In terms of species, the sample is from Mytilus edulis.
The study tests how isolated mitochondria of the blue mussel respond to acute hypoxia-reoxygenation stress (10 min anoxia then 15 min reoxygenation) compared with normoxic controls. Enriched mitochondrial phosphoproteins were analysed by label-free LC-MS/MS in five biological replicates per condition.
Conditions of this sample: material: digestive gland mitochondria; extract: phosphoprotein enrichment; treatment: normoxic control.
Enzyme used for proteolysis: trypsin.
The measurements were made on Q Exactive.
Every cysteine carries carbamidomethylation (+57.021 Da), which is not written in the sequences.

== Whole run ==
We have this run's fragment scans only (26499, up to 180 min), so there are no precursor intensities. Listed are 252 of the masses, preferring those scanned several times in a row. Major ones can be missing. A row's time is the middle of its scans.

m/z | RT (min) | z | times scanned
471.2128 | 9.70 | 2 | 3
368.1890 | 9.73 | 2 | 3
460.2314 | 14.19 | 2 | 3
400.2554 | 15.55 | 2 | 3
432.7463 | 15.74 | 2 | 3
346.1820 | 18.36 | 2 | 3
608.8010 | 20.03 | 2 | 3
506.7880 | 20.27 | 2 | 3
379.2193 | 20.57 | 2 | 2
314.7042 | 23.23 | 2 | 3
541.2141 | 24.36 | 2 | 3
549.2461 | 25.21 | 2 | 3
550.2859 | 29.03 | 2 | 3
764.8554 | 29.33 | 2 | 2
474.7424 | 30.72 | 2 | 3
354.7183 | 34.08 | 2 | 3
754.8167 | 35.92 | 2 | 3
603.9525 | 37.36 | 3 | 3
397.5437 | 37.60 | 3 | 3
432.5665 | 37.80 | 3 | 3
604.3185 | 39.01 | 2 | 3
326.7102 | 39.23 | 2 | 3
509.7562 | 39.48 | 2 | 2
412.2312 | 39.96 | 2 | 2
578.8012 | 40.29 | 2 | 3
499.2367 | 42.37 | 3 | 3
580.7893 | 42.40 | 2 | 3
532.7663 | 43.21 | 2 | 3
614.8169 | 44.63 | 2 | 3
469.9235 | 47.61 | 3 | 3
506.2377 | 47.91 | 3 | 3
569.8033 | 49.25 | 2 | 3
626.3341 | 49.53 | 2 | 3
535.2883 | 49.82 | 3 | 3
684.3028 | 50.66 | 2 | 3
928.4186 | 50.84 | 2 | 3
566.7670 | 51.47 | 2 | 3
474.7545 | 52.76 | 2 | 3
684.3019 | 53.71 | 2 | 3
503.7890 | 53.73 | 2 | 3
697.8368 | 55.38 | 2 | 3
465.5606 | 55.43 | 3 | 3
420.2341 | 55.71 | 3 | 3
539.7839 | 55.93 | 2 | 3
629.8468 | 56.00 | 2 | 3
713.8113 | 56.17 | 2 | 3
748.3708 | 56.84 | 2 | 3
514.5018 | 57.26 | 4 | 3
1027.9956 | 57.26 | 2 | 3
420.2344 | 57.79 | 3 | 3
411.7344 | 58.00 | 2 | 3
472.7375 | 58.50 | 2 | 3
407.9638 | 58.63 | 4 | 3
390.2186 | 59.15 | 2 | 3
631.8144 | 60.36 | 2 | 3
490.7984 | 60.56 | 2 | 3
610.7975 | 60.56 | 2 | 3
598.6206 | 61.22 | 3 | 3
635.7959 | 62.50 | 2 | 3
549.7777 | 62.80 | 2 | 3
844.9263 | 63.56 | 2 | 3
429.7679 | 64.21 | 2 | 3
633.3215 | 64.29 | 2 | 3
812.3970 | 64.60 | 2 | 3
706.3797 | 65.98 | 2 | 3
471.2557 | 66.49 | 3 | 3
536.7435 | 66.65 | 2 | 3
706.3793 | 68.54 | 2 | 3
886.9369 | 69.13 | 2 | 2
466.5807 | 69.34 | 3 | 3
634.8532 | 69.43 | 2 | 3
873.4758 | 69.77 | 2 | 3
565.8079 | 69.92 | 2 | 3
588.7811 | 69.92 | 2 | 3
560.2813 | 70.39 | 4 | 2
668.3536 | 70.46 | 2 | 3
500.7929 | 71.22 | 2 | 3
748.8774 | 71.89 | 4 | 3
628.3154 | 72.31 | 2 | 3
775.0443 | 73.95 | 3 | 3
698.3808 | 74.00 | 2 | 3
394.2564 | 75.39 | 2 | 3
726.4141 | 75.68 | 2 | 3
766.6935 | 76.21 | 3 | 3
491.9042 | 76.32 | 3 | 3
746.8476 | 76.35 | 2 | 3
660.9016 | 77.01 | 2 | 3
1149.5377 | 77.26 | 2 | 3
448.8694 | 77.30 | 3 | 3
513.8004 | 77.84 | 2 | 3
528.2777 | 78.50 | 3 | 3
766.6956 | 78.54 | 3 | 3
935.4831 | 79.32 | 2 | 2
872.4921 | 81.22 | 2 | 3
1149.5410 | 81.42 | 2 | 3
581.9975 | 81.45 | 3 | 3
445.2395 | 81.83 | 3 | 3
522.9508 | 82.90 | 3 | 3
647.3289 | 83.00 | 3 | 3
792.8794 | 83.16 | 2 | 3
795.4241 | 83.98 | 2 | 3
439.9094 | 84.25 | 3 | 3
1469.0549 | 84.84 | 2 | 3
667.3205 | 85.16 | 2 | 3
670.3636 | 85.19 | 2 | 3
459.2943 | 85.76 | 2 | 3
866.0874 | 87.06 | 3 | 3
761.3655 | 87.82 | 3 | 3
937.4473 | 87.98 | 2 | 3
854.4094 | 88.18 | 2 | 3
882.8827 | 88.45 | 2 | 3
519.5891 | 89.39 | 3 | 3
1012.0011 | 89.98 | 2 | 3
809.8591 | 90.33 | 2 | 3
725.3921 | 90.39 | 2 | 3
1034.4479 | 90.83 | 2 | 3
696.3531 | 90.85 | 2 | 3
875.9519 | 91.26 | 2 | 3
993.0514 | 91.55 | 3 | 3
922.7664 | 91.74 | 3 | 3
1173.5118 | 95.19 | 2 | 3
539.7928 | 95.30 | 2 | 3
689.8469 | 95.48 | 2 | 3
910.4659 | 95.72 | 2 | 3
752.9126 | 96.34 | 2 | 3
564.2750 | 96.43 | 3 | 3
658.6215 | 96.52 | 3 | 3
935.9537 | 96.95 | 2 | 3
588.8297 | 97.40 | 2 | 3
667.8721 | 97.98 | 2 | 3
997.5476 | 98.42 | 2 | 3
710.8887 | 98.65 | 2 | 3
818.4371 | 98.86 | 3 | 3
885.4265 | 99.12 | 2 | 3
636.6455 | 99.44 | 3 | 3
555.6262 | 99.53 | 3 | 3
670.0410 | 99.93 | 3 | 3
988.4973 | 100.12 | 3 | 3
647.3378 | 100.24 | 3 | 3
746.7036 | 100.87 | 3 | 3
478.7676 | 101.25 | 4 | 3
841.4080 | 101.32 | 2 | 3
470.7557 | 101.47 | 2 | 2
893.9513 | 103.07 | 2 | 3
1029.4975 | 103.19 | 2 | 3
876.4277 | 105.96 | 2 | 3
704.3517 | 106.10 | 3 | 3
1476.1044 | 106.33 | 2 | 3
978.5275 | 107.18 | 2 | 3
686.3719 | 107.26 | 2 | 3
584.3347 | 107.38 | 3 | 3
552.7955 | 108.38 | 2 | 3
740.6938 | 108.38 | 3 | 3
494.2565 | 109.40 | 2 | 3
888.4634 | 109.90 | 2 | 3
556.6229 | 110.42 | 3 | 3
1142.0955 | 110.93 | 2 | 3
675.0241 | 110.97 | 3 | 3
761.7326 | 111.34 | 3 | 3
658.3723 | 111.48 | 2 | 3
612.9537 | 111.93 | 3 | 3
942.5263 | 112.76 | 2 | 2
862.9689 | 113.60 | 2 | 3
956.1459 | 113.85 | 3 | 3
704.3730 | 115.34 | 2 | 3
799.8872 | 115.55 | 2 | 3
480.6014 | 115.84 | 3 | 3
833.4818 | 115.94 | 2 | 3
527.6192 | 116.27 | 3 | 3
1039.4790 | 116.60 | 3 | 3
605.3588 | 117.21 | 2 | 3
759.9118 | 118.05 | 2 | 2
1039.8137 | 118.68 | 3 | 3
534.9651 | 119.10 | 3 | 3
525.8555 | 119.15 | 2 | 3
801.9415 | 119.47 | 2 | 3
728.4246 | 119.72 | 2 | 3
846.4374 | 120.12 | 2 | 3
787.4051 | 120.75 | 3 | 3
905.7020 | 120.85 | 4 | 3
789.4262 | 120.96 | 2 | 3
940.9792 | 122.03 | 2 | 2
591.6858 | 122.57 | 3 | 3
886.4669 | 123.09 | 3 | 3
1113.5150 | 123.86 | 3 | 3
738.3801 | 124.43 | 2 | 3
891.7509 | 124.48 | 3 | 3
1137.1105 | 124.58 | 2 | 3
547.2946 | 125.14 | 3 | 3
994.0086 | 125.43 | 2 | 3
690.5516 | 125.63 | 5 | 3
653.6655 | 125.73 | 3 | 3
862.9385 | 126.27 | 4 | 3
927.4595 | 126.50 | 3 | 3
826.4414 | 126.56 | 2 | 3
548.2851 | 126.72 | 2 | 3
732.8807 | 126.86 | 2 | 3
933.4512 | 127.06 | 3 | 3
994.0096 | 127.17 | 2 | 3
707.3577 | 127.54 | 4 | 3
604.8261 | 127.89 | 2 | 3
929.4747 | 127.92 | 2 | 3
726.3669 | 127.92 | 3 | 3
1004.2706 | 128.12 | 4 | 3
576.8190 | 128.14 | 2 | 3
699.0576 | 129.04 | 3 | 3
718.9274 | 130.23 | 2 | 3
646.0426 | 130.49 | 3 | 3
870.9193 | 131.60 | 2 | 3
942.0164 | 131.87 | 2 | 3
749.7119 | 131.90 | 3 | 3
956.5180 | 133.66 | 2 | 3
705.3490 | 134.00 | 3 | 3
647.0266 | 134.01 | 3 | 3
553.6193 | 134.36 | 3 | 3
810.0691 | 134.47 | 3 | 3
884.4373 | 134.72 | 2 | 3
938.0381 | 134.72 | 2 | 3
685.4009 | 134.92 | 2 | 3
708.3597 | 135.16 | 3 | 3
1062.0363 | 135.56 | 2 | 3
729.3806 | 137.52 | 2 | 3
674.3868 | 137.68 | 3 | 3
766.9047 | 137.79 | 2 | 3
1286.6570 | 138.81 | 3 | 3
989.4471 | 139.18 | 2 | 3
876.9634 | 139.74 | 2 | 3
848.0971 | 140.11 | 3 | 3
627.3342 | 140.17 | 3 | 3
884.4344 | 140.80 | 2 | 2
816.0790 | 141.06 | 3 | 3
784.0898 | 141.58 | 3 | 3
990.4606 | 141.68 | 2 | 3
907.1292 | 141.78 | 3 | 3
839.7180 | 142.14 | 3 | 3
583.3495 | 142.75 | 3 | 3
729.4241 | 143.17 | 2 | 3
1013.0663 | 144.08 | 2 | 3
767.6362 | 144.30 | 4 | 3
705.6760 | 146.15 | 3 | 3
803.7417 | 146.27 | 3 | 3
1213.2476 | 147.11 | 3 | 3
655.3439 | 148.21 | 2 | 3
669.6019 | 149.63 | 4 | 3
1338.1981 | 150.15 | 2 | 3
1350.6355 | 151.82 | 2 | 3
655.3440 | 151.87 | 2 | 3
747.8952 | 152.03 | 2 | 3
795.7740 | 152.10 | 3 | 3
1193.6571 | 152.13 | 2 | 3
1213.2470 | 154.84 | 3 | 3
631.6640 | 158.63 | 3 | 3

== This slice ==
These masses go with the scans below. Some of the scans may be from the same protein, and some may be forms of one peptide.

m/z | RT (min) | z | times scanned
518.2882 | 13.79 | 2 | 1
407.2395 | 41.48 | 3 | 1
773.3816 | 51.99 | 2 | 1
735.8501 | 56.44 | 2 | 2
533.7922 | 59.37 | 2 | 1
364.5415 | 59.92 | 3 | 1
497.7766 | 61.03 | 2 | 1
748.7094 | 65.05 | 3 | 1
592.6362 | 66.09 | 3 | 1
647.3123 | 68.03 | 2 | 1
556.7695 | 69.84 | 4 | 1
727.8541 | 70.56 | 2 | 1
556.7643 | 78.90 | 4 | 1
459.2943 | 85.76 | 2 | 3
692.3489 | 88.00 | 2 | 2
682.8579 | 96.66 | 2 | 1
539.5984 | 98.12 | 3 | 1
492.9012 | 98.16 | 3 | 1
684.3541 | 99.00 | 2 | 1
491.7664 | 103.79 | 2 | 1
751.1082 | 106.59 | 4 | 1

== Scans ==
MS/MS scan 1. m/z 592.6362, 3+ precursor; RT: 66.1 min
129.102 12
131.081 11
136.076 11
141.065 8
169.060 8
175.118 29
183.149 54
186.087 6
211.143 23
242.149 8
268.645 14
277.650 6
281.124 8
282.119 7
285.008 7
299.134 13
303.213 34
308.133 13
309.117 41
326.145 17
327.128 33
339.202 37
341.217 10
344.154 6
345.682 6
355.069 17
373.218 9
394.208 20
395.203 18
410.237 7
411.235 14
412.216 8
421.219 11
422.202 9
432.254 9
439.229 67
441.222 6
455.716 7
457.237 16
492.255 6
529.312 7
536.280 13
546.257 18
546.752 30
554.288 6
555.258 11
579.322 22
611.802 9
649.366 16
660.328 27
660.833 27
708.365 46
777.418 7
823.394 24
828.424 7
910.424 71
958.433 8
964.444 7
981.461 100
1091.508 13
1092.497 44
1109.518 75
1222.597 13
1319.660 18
Putative peptide: QGGTIPIQASDEFEKR (prob. 99%)
From: Glutamate dehydrogenase (MEDL_31120, A0A8S3S6K6)
Ion assignments: b2-NH3 169.060, y1 175.118, int IP-CO 183.149, b2 186.087, int IP 211.143, int IQ 242.149, y2 303.213, b4-H2O 326.145, b4-NH3 327.128, int PIQ 339.202, b4 344.154, y5-H2O++ 345.682, int PIQA 410.237, y3 432.254, b5-H2O 439.229, y7++ 455.716, b5 457.237, b6-H2O 536.280, y9-H2O++ 546.257, y9-NH3++ 546.752, b6 554.288, y9++ 555.258, y4 579.322, y10++ 611.802, b7-H2O 649.366, y11++ 660.328, y11++ isotope 660.833, y5 708.365, b8-H2O 777.418, y6 823.394, y7 910.424, y8-NH3 964.444, y8 981.461, y9-H2O 1091.508, y9-NH3 1092.497, y9 1109.518, y10 1222.597, y11 1319.660

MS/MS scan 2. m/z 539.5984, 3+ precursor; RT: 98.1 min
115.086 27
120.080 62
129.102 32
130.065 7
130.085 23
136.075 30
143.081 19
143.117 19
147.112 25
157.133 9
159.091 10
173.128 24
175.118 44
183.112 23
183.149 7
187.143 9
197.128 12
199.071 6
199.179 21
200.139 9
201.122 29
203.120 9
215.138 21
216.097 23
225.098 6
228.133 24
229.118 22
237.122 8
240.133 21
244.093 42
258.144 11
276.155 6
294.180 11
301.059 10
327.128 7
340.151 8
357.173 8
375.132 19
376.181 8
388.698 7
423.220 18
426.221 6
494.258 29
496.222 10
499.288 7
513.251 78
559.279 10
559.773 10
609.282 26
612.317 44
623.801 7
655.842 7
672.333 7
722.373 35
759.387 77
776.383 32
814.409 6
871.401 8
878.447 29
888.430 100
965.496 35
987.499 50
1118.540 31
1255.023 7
Putative peptide: AALNEMVEFVSHNR (prob. 99%)
From: Serine/threonine protein phosphatase 2A regulatory subunit (MEDL_28499, A0A8S3SCH9)
Ion assignments: a2 115.086, immonium F 120.080, b2 143.081, y1 175.118, int LN-CO 200.139, int VE-CO 201.122, int NE-CO 216.097, int SH 225.098, int LN 228.133, int VE 229.118, int NE 244.093, int LNE 357.173, int NEM 375.132, y3 426.221, y8++ 494.258, y4-NH3 496.222, y4 513.251, y9++ 559.773, y5 612.317, y6 759.387, y7-NH3 871.401, y7 888.430, y8 987.499, y9 1118.540

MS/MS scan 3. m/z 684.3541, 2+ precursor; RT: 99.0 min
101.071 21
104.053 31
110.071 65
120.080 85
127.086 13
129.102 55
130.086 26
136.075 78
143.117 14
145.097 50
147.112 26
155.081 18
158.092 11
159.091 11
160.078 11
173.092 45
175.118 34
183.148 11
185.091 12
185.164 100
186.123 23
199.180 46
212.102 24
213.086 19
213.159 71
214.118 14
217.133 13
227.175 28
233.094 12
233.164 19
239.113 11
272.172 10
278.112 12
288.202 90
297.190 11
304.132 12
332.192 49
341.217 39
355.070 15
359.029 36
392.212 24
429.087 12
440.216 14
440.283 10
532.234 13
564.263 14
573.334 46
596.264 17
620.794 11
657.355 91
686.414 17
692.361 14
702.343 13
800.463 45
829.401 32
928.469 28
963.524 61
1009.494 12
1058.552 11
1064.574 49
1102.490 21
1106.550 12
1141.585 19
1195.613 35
Putative peptide: TAMTYNLGLDLR (prob. 99%)
From: Glutamate dehydrogenase (MEDL_31120, A0A8S3S6K6)
Ion assignments: immonium M 104.053, immonium Y 136.075, a2 145.097, b2-H2O 155.081, y1-NH3 158.092, b2 173.092, y1 175.118, y2 288.202, b3 304.132, y5 573.334, y6 686.414, y7 800.463, y8 963.524, y9 1064.574, y10 1195.613

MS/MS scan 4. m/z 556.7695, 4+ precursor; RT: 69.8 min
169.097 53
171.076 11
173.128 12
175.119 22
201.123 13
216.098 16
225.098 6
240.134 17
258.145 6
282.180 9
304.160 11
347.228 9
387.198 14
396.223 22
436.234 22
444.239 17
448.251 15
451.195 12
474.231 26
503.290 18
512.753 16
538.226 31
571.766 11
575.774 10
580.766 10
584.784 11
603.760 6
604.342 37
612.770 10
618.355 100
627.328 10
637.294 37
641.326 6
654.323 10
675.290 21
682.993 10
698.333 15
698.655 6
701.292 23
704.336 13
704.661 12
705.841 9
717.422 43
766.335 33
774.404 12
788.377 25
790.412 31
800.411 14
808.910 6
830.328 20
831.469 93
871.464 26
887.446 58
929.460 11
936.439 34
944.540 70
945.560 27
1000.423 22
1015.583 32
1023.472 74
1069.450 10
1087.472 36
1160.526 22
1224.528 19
Putative peptide: ISGASEKDIVHSGLEYSM(+15.99)ER (prob. 99%)
From: Glutamate dehydrogenase (MEDL_31120, A0A8S3S6K6)
Ion assignments: a2 173.128, y1 175.119, b2 201.123, int SGA 216.098, b3-H2O 240.134, b3 258.145, y2 304.160, y3-CH4SO 387.198, y3 451.195, y4-CH4SO 474.231, y4 538.226, y10-CH4SO++ 580.766, y10-H2O++ 603.760, y10++ 612.770, y5-CH4SO 637.294, b13++ 641.326, y5 701.292, y19+++ 704.336, y6-CH4SO 766.335, b8 788.377, y6 830.328, b17++ 887.446, y8-CH4SO 936.439, y8 1000.423, y9-CH4SO 1023.472, y9-H2O 1069.450, y9 1087.472, y10-CH4SO 1160.526, y10 1224.528

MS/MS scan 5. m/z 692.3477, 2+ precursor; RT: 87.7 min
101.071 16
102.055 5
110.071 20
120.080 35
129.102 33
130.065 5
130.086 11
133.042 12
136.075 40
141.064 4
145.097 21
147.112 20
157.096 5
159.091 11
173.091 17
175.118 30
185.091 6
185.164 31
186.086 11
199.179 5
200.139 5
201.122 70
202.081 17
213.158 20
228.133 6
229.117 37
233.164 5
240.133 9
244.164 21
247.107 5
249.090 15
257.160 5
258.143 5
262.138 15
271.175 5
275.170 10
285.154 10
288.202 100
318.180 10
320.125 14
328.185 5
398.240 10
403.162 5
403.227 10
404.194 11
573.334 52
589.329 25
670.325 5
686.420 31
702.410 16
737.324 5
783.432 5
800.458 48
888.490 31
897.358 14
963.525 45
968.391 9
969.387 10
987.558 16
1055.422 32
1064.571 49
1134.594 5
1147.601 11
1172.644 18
Against scan 3, this peptide measures about 15.99 Da heavier. Shared peaks include scan 3's b2, y1, y2, y5, y6, y7, y8 and y9. Shifted by that mass: scan 3's b3 to 320.125.
Putative peptide: TAM(+15.99)TYNLGLDLR (prob. 99%)
From: Glutamate dehydrogenase (MEDL_31120, A0A8S3S6K6)
Ion assignments: immonium Y 136.075, a2 145.097, b2 173.091, y1 175.118, y2-NH3 271.175, int NLG 285.154, y2 288.202, b3 320.125, int NLGL 398.240, b4-H2O 403.162, y3 403.227, y5 573.334, y6 686.420, y7-NH3 783.432, y7 800.458, y8 963.525, y9 1064.571, y10-CH4SO 1147.601

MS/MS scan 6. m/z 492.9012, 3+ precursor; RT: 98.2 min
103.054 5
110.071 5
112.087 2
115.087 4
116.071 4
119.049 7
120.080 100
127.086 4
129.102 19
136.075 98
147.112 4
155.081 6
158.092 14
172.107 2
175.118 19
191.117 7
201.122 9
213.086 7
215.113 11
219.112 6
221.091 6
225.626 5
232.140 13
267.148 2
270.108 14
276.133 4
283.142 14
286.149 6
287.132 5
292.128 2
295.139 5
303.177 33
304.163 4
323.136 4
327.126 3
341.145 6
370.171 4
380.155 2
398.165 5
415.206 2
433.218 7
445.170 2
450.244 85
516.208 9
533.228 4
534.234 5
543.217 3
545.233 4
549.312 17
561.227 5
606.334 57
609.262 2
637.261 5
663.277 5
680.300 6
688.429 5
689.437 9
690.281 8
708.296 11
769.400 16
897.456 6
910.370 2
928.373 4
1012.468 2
Putative peptide: FYGPDGAYGVFAGR (prob. 99%)
From: PGRMC1_2 (MEDL_12809, A0A8S3QME0)
Ion assignments: immonium R-NH3 112.087, immonium F 120.080, int GP-CO 127.086, immonium Y 136.075, int GP 155.081, y1-NH3 158.092, y1 175.118, int FA-CO 191.117, int PD 213.086, y2-NH3 215.113, int FA 219.112, int YG 221.091, y4++ 225.626, y2 232.140, int GPD 270.108, int FAG 276.133, a2 283.142, y3-NH3 286.149, int GAY 292.128, y3 303.177, int GVF 304.163, int GPDG 327.126, int PDGA 341.145, y4-NH3 433.218, y4 450.244, y5 549.312, int PDGAYG 561.227, y6 606.334, a6 609.262, b6 637.261, a7 680.300, b7-H2O 690.281, b7 708.296, y7 769.400, y9 897.456, b9-H2O 910.370, b9 928.373

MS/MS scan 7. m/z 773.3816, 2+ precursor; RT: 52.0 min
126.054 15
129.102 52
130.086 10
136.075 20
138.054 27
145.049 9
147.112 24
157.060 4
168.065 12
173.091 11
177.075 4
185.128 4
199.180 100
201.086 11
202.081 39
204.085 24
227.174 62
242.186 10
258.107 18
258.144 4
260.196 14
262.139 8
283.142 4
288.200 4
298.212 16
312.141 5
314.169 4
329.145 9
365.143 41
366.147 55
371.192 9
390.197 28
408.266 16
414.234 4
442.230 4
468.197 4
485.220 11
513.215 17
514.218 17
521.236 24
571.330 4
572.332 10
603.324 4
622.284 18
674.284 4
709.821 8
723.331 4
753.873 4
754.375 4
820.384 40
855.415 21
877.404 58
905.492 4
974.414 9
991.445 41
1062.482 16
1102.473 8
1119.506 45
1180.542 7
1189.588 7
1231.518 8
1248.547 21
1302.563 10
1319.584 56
Putative peptide: IIAEGANGPTTMGADK (prob. 99%)
From: Glutamate dehydrogenase (MEDL_31120, A0A8S3S6K6)
Ion assignments: y1-H2O 129.102, y1-NH3 130.086, y1 147.112, int AE-CO 173.091, int IA 185.128, a2 199.180, int AE 201.086, b2 227.174, int AEG 258.107, y2 262.139, b3 298.212, int IAE 314.169, int AEGA 329.145, int IAEG 371.192, y4 390.197, y5 521.236, y6 622.284, y7 723.331, y8 820.384, y9 877.404, y10-NH3 974.414, y10 991.445, y11 1062.482, y12-NH3 1102.473, y12 1119.506, y13-NH3 1231.518, y13 1248.547, y14-NH3 1302.563, y14 1319.584

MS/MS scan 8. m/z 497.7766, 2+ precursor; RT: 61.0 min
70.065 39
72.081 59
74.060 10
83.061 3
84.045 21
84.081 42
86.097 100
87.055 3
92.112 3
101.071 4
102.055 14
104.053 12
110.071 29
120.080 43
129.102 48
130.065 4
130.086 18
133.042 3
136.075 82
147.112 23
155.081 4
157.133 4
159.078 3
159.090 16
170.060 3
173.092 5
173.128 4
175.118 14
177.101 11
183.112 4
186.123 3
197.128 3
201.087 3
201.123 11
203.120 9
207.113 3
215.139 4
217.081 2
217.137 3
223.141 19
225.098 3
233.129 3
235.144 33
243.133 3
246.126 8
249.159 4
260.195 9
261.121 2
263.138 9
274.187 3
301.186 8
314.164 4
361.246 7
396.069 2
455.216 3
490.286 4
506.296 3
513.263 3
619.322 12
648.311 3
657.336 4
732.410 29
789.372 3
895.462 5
Putative peptide: VYIEETLK (prob. 99%)
From: MnmE (MEDL_46574, A0A8S3TYR5)
Ion assignments: immonium V 72.081, immonium T 74.060, immonium E-H2O 84.045, immonium K-NH3 84.081, immonium L/I 86.097, immonium E 102.055, y1-H2O 129.102, y1-NH3 130.086, immonium Y 136.075, y1 147.112, int TL-H2O 197.128, int TL 215.139, a2 235.144, int IE 243.133, y2 260.195, b2 263.138, y3 361.246, y4 490.286, y5 619.322, y6 732.410

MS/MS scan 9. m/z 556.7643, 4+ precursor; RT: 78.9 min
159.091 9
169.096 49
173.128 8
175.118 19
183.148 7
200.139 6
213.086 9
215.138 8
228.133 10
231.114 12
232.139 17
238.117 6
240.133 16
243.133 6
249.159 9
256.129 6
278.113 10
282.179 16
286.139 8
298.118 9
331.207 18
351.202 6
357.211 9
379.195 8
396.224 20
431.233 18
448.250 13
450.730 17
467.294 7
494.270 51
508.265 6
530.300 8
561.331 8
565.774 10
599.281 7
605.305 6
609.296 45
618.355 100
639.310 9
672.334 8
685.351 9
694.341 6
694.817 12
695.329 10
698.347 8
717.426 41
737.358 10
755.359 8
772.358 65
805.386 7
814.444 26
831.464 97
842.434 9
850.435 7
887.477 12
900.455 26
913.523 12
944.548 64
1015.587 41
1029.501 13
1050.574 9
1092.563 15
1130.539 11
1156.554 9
Putative peptide: VKEWEM(+15.99)QFTEKYDYVGR (prob. 99%)
From: PGRMC1_2 (MEDL_12809, A0A8S3QME0)
Ion assignments: immonium W 159.091, y1 175.118, y2 232.139, y3 331.207, b3 357.211, y7++ 450.730, y4 494.270, y9++ 565.774, y5 609.296, y10++ 639.310, b5 672.334, y11-NH3++ 694.817, y6 772.358, y7 900.455, y8 1029.501, y9 1130.539

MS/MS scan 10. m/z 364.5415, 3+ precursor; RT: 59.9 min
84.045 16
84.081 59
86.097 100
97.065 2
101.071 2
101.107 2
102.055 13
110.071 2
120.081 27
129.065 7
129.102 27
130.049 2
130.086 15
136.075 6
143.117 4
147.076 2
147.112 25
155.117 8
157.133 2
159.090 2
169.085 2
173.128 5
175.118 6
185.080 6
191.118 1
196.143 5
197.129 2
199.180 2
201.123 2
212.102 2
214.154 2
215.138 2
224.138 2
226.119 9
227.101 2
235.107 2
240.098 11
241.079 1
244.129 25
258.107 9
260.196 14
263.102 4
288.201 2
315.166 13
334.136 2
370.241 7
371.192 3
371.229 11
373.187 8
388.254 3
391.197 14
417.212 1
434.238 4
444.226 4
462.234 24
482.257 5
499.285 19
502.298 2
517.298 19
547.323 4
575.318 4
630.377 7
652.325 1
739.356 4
Putative peptide: KDFALEQLK (prob. 99%)
From: PGRMC1_2 (MEDL_12809, A0A8S3QME0)
Ion assignments: immonium E-H2O 84.045, immonium K-NH3 84.081, immonium L/I 86.097, immonium Q 101.071, a1 101.107, immonium E 102.055, immonium F 120.081, y1-H2O 129.102, y1-NH3 130.086, y1 147.112, b2-H2O 226.119, b2-NH3 227.101, int DF-CO 235.107, int EQ-H2O 240.098, b2 244.129, int EQ 258.107, y2 260.196, int DF 263.102, int DFA 334.136, y3-H2O 370.241, int LEQ 371.192, y3-NH3 371.229, b3-H2O 373.187, y3 388.254, b3 391.197, a4 434.238, b4-H2O 444.226, b4 462.234, y8++ 482.257, y4-H2O 499.285, y4 517.298, a5 547.323, b5 575.318, y5 630.377

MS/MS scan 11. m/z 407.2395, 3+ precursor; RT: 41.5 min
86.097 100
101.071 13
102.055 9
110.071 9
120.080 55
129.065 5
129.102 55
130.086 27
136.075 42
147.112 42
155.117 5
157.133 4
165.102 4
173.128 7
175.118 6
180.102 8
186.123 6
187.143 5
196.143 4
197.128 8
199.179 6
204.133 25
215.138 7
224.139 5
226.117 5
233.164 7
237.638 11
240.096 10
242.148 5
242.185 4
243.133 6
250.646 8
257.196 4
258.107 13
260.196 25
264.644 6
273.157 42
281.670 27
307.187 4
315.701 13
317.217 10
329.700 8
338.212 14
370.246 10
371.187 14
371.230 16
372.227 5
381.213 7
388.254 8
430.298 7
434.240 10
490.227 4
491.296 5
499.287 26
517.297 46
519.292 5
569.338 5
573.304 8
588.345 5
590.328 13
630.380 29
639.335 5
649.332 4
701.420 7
Against scan 10, this peptide measures about 128.09 Da heavier. Shared peaks include that scan's y1, y2, y3, y4 and y5. Shifted by that mass: scan 10's b2 to 372.227 (b3 here), b3 to 519.292 (b4 here), b4 to 590.328 (b5 here).
Putative peptide: KKDFALEQLK (prob. 99%)
From: PGRMC1_2 (MEDL_12809, A0A8S3QME0)
Ion assignments: immonium L/I 86.097, immonium Q 101.071, immonium E 102.055, immonium F 120.080, b2++ 129.102, y1-NH3 130.086, y1 147.112, int LE-CO 215.138, int EQ-H2O 240.096, int QL 242.148, y2-H2O 242.185, int LE 243.133, b2 257.196, int EQ 258.107, y2 260.196, y3-H2O 370.246, y3-NH3 371.230, b3 372.227, y3 388.254, a4 491.296, y4-H2O 499.287, y4 517.297, b4 519.292, b5-NH3 573.304, b5 590.328, y5 630.380, y6 701.420

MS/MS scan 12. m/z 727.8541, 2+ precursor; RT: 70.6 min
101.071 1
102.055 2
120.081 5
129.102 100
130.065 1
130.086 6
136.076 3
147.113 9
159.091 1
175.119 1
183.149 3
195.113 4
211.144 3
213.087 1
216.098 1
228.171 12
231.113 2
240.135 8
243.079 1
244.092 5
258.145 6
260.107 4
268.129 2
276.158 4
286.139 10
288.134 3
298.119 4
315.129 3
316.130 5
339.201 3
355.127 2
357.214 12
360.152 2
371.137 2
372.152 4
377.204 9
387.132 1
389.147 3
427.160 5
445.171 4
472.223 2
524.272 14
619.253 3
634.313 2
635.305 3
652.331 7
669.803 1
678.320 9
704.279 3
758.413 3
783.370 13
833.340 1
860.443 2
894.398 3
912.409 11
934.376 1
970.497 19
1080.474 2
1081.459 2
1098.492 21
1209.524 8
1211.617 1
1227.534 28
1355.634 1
Putative peptide: VKEWEMQFTEK (prob. 99%)
From: PGRMC1_2 (MEDL_12809, A0A8S3QME0)
Ion assignments: immonium Q 101.071, immonium E 102.055, immonium F 120.081, y1-H2O 129.102, y1-NH3 130.086, y1 147.113, immonium W 159.091, b2-NH3 211.144, b2 228.171, y2-H2O 258.145, int MQ 260.107, y2 276.158, int EW-CO 288.134, int EW-H2O 298.119, int EW 316.130, b3-H2O 339.201, b3 357.214, int EMQ-H2O 371.137, y3 377.204, int EMQ 389.147, int EWE-H2O 427.160, int EWE 445.171, y4 524.272, y5-H2O 634.313, y5-NH3 635.305, y5 652.331, y10-NH3++ 669.803, y10++ 678.320, y6 783.370, y7-H2O 894.398, y7 912.409, y8-H2O 1080.474, y8-NH3 1081.459, y8 1098.492, y9-H2O 1209.524, y9 1227.534, y10 1355.634

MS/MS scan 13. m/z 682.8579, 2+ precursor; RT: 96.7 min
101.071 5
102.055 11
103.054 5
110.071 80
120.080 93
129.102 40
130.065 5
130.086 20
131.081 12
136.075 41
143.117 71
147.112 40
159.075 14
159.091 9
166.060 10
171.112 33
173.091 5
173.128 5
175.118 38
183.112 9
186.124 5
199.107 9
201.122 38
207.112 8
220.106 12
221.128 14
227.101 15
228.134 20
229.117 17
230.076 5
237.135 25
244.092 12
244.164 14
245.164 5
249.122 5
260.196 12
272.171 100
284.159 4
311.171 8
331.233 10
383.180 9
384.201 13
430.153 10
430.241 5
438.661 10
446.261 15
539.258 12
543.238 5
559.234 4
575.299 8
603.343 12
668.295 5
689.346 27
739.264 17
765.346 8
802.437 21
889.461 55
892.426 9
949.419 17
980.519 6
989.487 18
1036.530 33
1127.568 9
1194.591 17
Putative peptide: GLGTFSLNEDALK (prob. 99%)
From: PGRMC1_2 (MEDL_12809, A0A8S3QME0)
Ion assignments: immonium E 102.055, immonium F 120.080, y1-H2O 129.102, y1-NH3 130.086, a2 143.117, y1 147.112, b2 171.112, b3 228.134, y2 260.196, b4-H2O 311.171, y3 331.233, int NEDA 430.153, y4 446.261, y5 575.299, y6 689.346, y7 802.437, y8 889.461, y9 1036.530, y11 1194.591

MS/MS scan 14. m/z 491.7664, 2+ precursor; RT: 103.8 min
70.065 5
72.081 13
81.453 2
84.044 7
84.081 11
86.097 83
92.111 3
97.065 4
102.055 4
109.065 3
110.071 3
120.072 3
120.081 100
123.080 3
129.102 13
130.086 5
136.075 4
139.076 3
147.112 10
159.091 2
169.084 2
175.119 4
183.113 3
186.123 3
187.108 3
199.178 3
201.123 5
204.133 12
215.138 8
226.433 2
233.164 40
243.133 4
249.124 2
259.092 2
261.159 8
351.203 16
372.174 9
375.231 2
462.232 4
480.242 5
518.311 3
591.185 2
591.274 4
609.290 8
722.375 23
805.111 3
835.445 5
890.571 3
Putative peptide: FLLEEFGK (prob. 99%)
From: DNAJC16 (MEDL_51191, A0A8S3U5I2)
Ion assignments: immonium E-H2O 84.044, immonium K-NH3 84.081, immonium L/I 86.097, immonium E 102.055, immonium F 120.081, y1-H2O 129.102, y1-NH3 130.086, y1 147.112, y2-H2O 186.123, y2-NH3 187.108, y2 204.133, int LE-CO 215.138, a2 233.164, int LE 243.133, int EE 259.092, b2 261.159, y3 351.203, int LEE 372.174, y4-H2O 462.232, y4 480.242, y5-H2O 591.274, y5 609.290, y6 722.375, y7 835.445

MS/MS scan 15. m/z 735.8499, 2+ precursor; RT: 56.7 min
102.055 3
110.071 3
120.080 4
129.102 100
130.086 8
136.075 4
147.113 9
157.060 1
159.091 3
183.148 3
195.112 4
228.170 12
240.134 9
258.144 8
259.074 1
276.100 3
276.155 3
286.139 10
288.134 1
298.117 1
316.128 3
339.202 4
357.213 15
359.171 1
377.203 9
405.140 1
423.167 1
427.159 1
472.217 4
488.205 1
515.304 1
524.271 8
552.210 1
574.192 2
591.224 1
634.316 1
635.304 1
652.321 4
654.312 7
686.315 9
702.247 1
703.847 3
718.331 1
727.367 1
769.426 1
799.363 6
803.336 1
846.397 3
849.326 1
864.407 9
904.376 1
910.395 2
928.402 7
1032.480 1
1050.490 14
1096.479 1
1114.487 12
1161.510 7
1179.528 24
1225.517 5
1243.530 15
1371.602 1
Compared with scan 12, the neutral mass is about 15.99 Da heavier. The peaks in common include scan 12's b2, b3, y1, y2, y3 and y4. Shifted by that mass, divided by the ion's charge: scan 12's y6 to 799.363, y7 to 928.402, y8 to 1114.487, y9 to 1243.530, y10++ to 686.315.
Putative peptide: VKEWEM(+15.99)QFTEK (prob. 99%)
From: PGRMC1_2 (MEDL_12809, A0A8S3QME0)
Ion assignments: immonium E 102.055, immonium F 120.080, y1-H2O 129.102, y1-NH3 130.086, y1 147.113, immonium W 159.091, b2 228.170, y2-H2O 258.144, int M(+15.99)Q 276.100, y2 276.155, int EW-CO 288.134, int EW-H2O 298.117, int EW 316.128, b3-H2O 339.202, b3 357.213, y3 377.203, int EM(+15.99)Q 405.140, int M(+15.99)QF 423.167, y4 524.271, int EM(+15.99)QF 552.210, int WEM(+15.99)Q 591.224, y5-H2O 634.316, y5-NH3 635.304, y10-CH4SO++ 654.312, y10++ 686.315, p-CH4SO++ 703.847, y6 799.363, y7-CH4SO 864.407, y7-H2O 910.395, y7 928.402, y8-CH4SO 1050.490, y8-H2O 1096.479, y8 1114.487, y9-CH4SO 1179.528, y9-H2O 1225.517, y9 1243.530

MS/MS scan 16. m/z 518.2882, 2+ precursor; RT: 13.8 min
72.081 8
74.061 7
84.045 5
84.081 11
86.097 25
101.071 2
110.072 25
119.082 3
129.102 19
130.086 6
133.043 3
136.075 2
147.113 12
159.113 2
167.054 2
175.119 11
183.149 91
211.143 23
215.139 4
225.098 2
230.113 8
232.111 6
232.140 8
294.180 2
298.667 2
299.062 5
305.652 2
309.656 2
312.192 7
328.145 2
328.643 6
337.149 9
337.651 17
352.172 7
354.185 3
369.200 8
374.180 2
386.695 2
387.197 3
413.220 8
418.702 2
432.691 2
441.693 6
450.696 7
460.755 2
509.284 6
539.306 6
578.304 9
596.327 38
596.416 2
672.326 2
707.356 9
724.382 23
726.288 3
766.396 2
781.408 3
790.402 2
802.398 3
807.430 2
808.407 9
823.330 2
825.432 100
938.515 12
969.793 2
Putative peptide: PITQGGIHGR (prob. 99%)
From: Glutamate dehydrogenase (MEDL_31120, A0A8S3S6K6)
Ion assignments: immonium T 74.061, immonium Q-NH3 84.045, immonium L/I 86.097, immonium Q 101.071, immonium H 110.072, y1 175.119, a2 183.149, b2 211.143, int IT 215.139, int TQ 230.113, y2 232.140, b3-H2O 294.180, y6++ 298.667, b3 312.192, y3-NH3 352.172, y7-NH3++ 354.185, y3 369.200, y8++ 413.220, y9-H2O++ 460.755, p-H2O++ 509.284, y5 539.306, y6 596.327, y7-NH3 707.356, y7 724.382, y8-NH3 808.407, y8 825.432, y9 938.515

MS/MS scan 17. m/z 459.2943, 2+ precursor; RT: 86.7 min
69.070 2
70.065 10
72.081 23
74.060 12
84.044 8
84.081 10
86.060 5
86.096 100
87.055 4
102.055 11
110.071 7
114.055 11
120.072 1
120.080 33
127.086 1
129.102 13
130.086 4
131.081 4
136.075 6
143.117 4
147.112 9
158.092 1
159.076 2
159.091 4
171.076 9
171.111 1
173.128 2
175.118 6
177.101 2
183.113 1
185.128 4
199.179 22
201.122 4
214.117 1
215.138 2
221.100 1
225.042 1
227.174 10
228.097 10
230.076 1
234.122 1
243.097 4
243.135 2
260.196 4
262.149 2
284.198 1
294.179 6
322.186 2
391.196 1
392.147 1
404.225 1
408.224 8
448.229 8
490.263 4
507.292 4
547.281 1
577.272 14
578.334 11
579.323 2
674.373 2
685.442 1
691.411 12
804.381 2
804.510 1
Putative peptide: ILIAVNFK (prob. 99%)
From: PGRMC1_2 (MEDL_12809, A0A8S3QME0)
Ion assignments: immonium V 72.081, immonium K-NH3 84.081, immonium L/I 86.096, immonium N 87.055, immonium F 120.080, y1-H2O 129.102, y1-NH3 130.086, int AV-CO 143.117, y1 147.112, int AV 171.111, int IA 185.128, a2 199.179, int VN 214.117, b2 227.174, int IAV 284.198, y2 294.179, y3-NH3 391.196, y3 408.224, y4-NH3 490.263, y4 507.292, y5 578.334, y6 691.411, y7 804.510

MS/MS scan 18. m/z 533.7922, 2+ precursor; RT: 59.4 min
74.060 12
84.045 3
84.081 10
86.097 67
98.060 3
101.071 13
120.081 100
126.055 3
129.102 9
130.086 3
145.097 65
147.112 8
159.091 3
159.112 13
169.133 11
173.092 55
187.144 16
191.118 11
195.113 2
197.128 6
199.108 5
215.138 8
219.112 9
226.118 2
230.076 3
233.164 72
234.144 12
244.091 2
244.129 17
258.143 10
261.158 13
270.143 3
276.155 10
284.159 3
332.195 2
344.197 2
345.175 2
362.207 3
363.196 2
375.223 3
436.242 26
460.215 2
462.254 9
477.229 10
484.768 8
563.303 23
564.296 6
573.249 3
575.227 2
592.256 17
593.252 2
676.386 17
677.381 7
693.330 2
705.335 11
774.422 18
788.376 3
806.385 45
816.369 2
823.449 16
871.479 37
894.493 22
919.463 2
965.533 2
Putative peptide: TAAFITSVEK (prob. 99%)
From: Glutamate dehydrogenase (MEDL_31120, A0A8S3S6K6)
Ion assignments: a1 74.060, immonium E-H2O 84.045, immonium K-NH3 84.081, immonium L/I 86.097, immonium F 120.081, y1-H2O 129.102, y1-NH3 130.086, a2 145.097, y1 147.112, b2 173.092, int IT-CO 187.144, int AF-CO 191.118, int IT-H2O 197.128, int IT 215.138, int AF 219.112, b3-H2O 226.118, b3 244.129, y2-H2O 258.143, y2 276.155, int AFI 332.195, y3 375.223, y4 462.254, y5 563.303, y6 676.386, y7 823.449, y8 894.493, y9 965.533
Probably mixed in: FITIDNESK [z=2] - y2 234.144, b2 261.158, b3 362.207, y4 477.229, y5 592.256, y6 705.335, y7 806.385

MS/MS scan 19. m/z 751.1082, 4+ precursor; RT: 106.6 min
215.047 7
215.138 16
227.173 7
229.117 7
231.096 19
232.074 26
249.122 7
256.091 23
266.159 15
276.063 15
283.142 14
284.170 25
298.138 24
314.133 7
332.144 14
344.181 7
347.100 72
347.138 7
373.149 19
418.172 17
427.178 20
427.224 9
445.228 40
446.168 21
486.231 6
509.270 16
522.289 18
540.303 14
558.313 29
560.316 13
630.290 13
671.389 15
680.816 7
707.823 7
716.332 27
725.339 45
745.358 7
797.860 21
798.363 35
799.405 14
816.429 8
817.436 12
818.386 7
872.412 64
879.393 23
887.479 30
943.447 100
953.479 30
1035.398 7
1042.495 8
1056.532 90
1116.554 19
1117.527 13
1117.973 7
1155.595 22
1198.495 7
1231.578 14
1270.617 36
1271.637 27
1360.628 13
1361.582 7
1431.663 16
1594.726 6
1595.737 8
Putative peptide: ITTEILPAEEFYYAEDYHQQYLHK (prob. 99%)
From: Mitochondrial peptide methionine sulfoxide reductase (MEDL_38903, A0A8S3T327)
Ion assignments: b2 215.138, y2-H2O 266.159, y2 284.170, int PAE 298.138, int TTE-H2O 314.133, int TTE 332.144, int TEI 344.181, int PAEE 427.178, b4-H2O 427.224, b4 445.228, b5-H2O 540.303, b5 558.313, y4 560.316, b6 671.389, y10++ 680.816, y11-NH3++ 707.823, y11++ 716.332, y12++ 797.860, y12++ isotope 798.363, y6-NH3 799.405, y6 816.429, y13++ 879.393, y7 953.479, y8 1116.554, y9 1231.578, y10 1360.628, y11 1431.663, y12 1594.726, y12 isotope 1595.737

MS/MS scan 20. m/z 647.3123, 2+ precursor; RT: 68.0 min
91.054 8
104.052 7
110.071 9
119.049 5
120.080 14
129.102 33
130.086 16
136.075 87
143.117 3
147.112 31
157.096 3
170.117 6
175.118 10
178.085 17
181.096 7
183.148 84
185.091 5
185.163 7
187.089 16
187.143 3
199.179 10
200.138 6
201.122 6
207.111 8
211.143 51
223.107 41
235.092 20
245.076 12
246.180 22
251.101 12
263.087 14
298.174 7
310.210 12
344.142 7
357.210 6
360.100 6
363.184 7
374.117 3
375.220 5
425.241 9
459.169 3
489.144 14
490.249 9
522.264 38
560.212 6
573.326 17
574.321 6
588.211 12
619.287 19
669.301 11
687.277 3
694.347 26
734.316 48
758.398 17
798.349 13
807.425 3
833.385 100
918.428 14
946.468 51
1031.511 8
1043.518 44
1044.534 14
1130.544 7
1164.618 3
Putative peptide: YSPLVDEDEVK (prob. 99%)
From: Glutamate dehydrogenase (MEDL_31120, A0A8S3S6K6)
Ion assignments: y1-H2O 129.102, y1-NH3 130.086, immonium Y 136.075, y1 147.112, int SP-CO 157.096, int PL-CO 183.148, int SP 185.091, int PL 211.143, a2 223.107, int DE 245.076, y2 246.180, b2 251.101, int SPL 298.174, int PLV 310.210, int VDE 344.142, y3-H2O 357.210, int DED 360.100, int EDE 374.117, y3 375.220, int PLVD 425.241, int VDED 459.169, int DEDE 489.144, y4 490.249, y9++ 522.264, y5 619.287, int PLVDED 669.301, y6 734.316, y7 833.385, y8 946.468, y9 1043.518, y10 1130.544

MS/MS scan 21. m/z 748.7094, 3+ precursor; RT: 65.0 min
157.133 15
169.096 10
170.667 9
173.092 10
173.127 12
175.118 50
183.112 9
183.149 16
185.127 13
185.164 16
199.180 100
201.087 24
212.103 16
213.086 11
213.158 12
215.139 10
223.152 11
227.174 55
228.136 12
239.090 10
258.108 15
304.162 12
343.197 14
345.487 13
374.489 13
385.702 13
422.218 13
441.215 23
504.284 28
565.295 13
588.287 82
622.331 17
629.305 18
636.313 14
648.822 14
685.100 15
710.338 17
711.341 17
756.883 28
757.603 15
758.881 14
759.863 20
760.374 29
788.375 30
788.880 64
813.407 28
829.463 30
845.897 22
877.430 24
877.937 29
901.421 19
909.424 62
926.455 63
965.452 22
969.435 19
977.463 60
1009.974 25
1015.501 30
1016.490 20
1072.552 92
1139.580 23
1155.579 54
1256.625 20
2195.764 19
Putative peptide: IIAEGANGPTTM(+15.99)GADKIFHER (prob. 99%)
From: Glutamate dehydrogenase (MEDL_31120, A0A8S3S6K6)
Ion assignments: y1 175.118, a2 199.180, b2 227.174, int AEG 258.108, y2 304.162, y3 441.215, y4 588.287, y12++ 711.341, y13++ 759.863, y14++ 788.375, y6 829.463, y17-CH4SO++ 877.430, y17-CH4SO++ isotope 877.937, y17++ 909.424, y18-NH3++ 965.452, y9 1072.552, y10-CH4SO 1155.579, y11-CH4SO 1256.625

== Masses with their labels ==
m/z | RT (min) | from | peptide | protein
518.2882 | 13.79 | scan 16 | PITQGGIHGR | Glutamate dehydrogenase (A0A8S3S6K6)
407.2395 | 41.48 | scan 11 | KKDFALEQLK | PGRMC1_2 (A0A8S3QME0)
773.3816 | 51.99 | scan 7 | IIAEGANGPTTMGADK | Glutamate dehydrogenase (A0A8S3S6K6)
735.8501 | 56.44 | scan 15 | VKEWEM(+15.99)QFTEK | PGRMC1_2 (A0A8S3QME0)
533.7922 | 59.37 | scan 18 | TAAFITSVEK | Glutamate dehydrogenase (A0A8S3S6K6)
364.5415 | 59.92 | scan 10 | KDFALEQLK | PGRMC1_2 (A0A8S3QME0)
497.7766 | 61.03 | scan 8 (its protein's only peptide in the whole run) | VYIEETLK | MnmE (A0A8S3TYR5) (rests on one peptide)
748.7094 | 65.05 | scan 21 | IIAEGANGPTTM(+15.99)GADKIFHER | Glutamate dehydrogenase (A0A8S3S6K6)
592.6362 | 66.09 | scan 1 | QGGTIPIQASDEFEKR | Glutamate dehydrogenase (A0A8S3S6K6)
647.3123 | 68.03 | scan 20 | YSPLVDEDEVK | Glutamate dehydrogenase (A0A8S3S6K6)
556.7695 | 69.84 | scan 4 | ISGASEKDIVHSGLEYSM(+15.99)ER | Glutamate dehydrogenase (A0A8S3S6K6)
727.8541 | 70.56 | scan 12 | VKEWEMQFTEK | PGRMC1_2 (A0A8S3QME0)
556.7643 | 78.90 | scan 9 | VKEWEM(+15.99)QFTEKYDYVGR | PGRMC1_2 (A0A8S3QME0)
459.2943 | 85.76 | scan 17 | ILIAVNFK | PGRMC1_2 (A0A8S3QME0)
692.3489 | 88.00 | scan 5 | TAM(+15.99)TYNLGLDLR | Glutamate dehydrogenase (A0A8S3S6K6)
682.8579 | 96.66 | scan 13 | GLGTFSLNEDALK | PGRMC1_2 (A0A8S3QME0)
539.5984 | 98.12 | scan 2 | AALNEMVEFVSHNR | Serine/threonine protein phosphatase 2A regulatory subunit (A0A8S3SCH9)
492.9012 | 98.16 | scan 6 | FYGPDGAYGVFAGR | PGRMC1_2 (A0A8S3QME0)
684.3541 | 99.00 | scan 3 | TAMTYNLGLDLR | Glutamate dehydrogenase (A0A8S3S6K6)
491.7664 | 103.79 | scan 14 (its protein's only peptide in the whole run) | FLLEEFGK | DNAJC16 (A0A8S3U5I2) (rests on one peptide)
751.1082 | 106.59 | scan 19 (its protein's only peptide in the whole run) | ITTEILPAEEFYYAEDYHQQYLHK | Mitochondrial peptide methionine sulfoxide reductase (A0A8S3T327) (rests on one peptide)

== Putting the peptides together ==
- Scans 1, 3, 4, 5, 7, 16, 18, 20 and 21: 8 peptides of Glutamate dehydrogenase (MEDL_31120, A0A8S3S6K6). These scans cover residues 128-138, 235-244, 376-396, 457-492 and 500-521 of its 534 residues.
- Scans 6, 9, 10, 11, 12, 13, 15 and 17: 7 peptides of PGRMC1_2 (MEDL_12809, A0A8S3QME0). These scans cover residues 63-72, 83-90, 100-113, 118-130 and 147-163 of its 193 residues.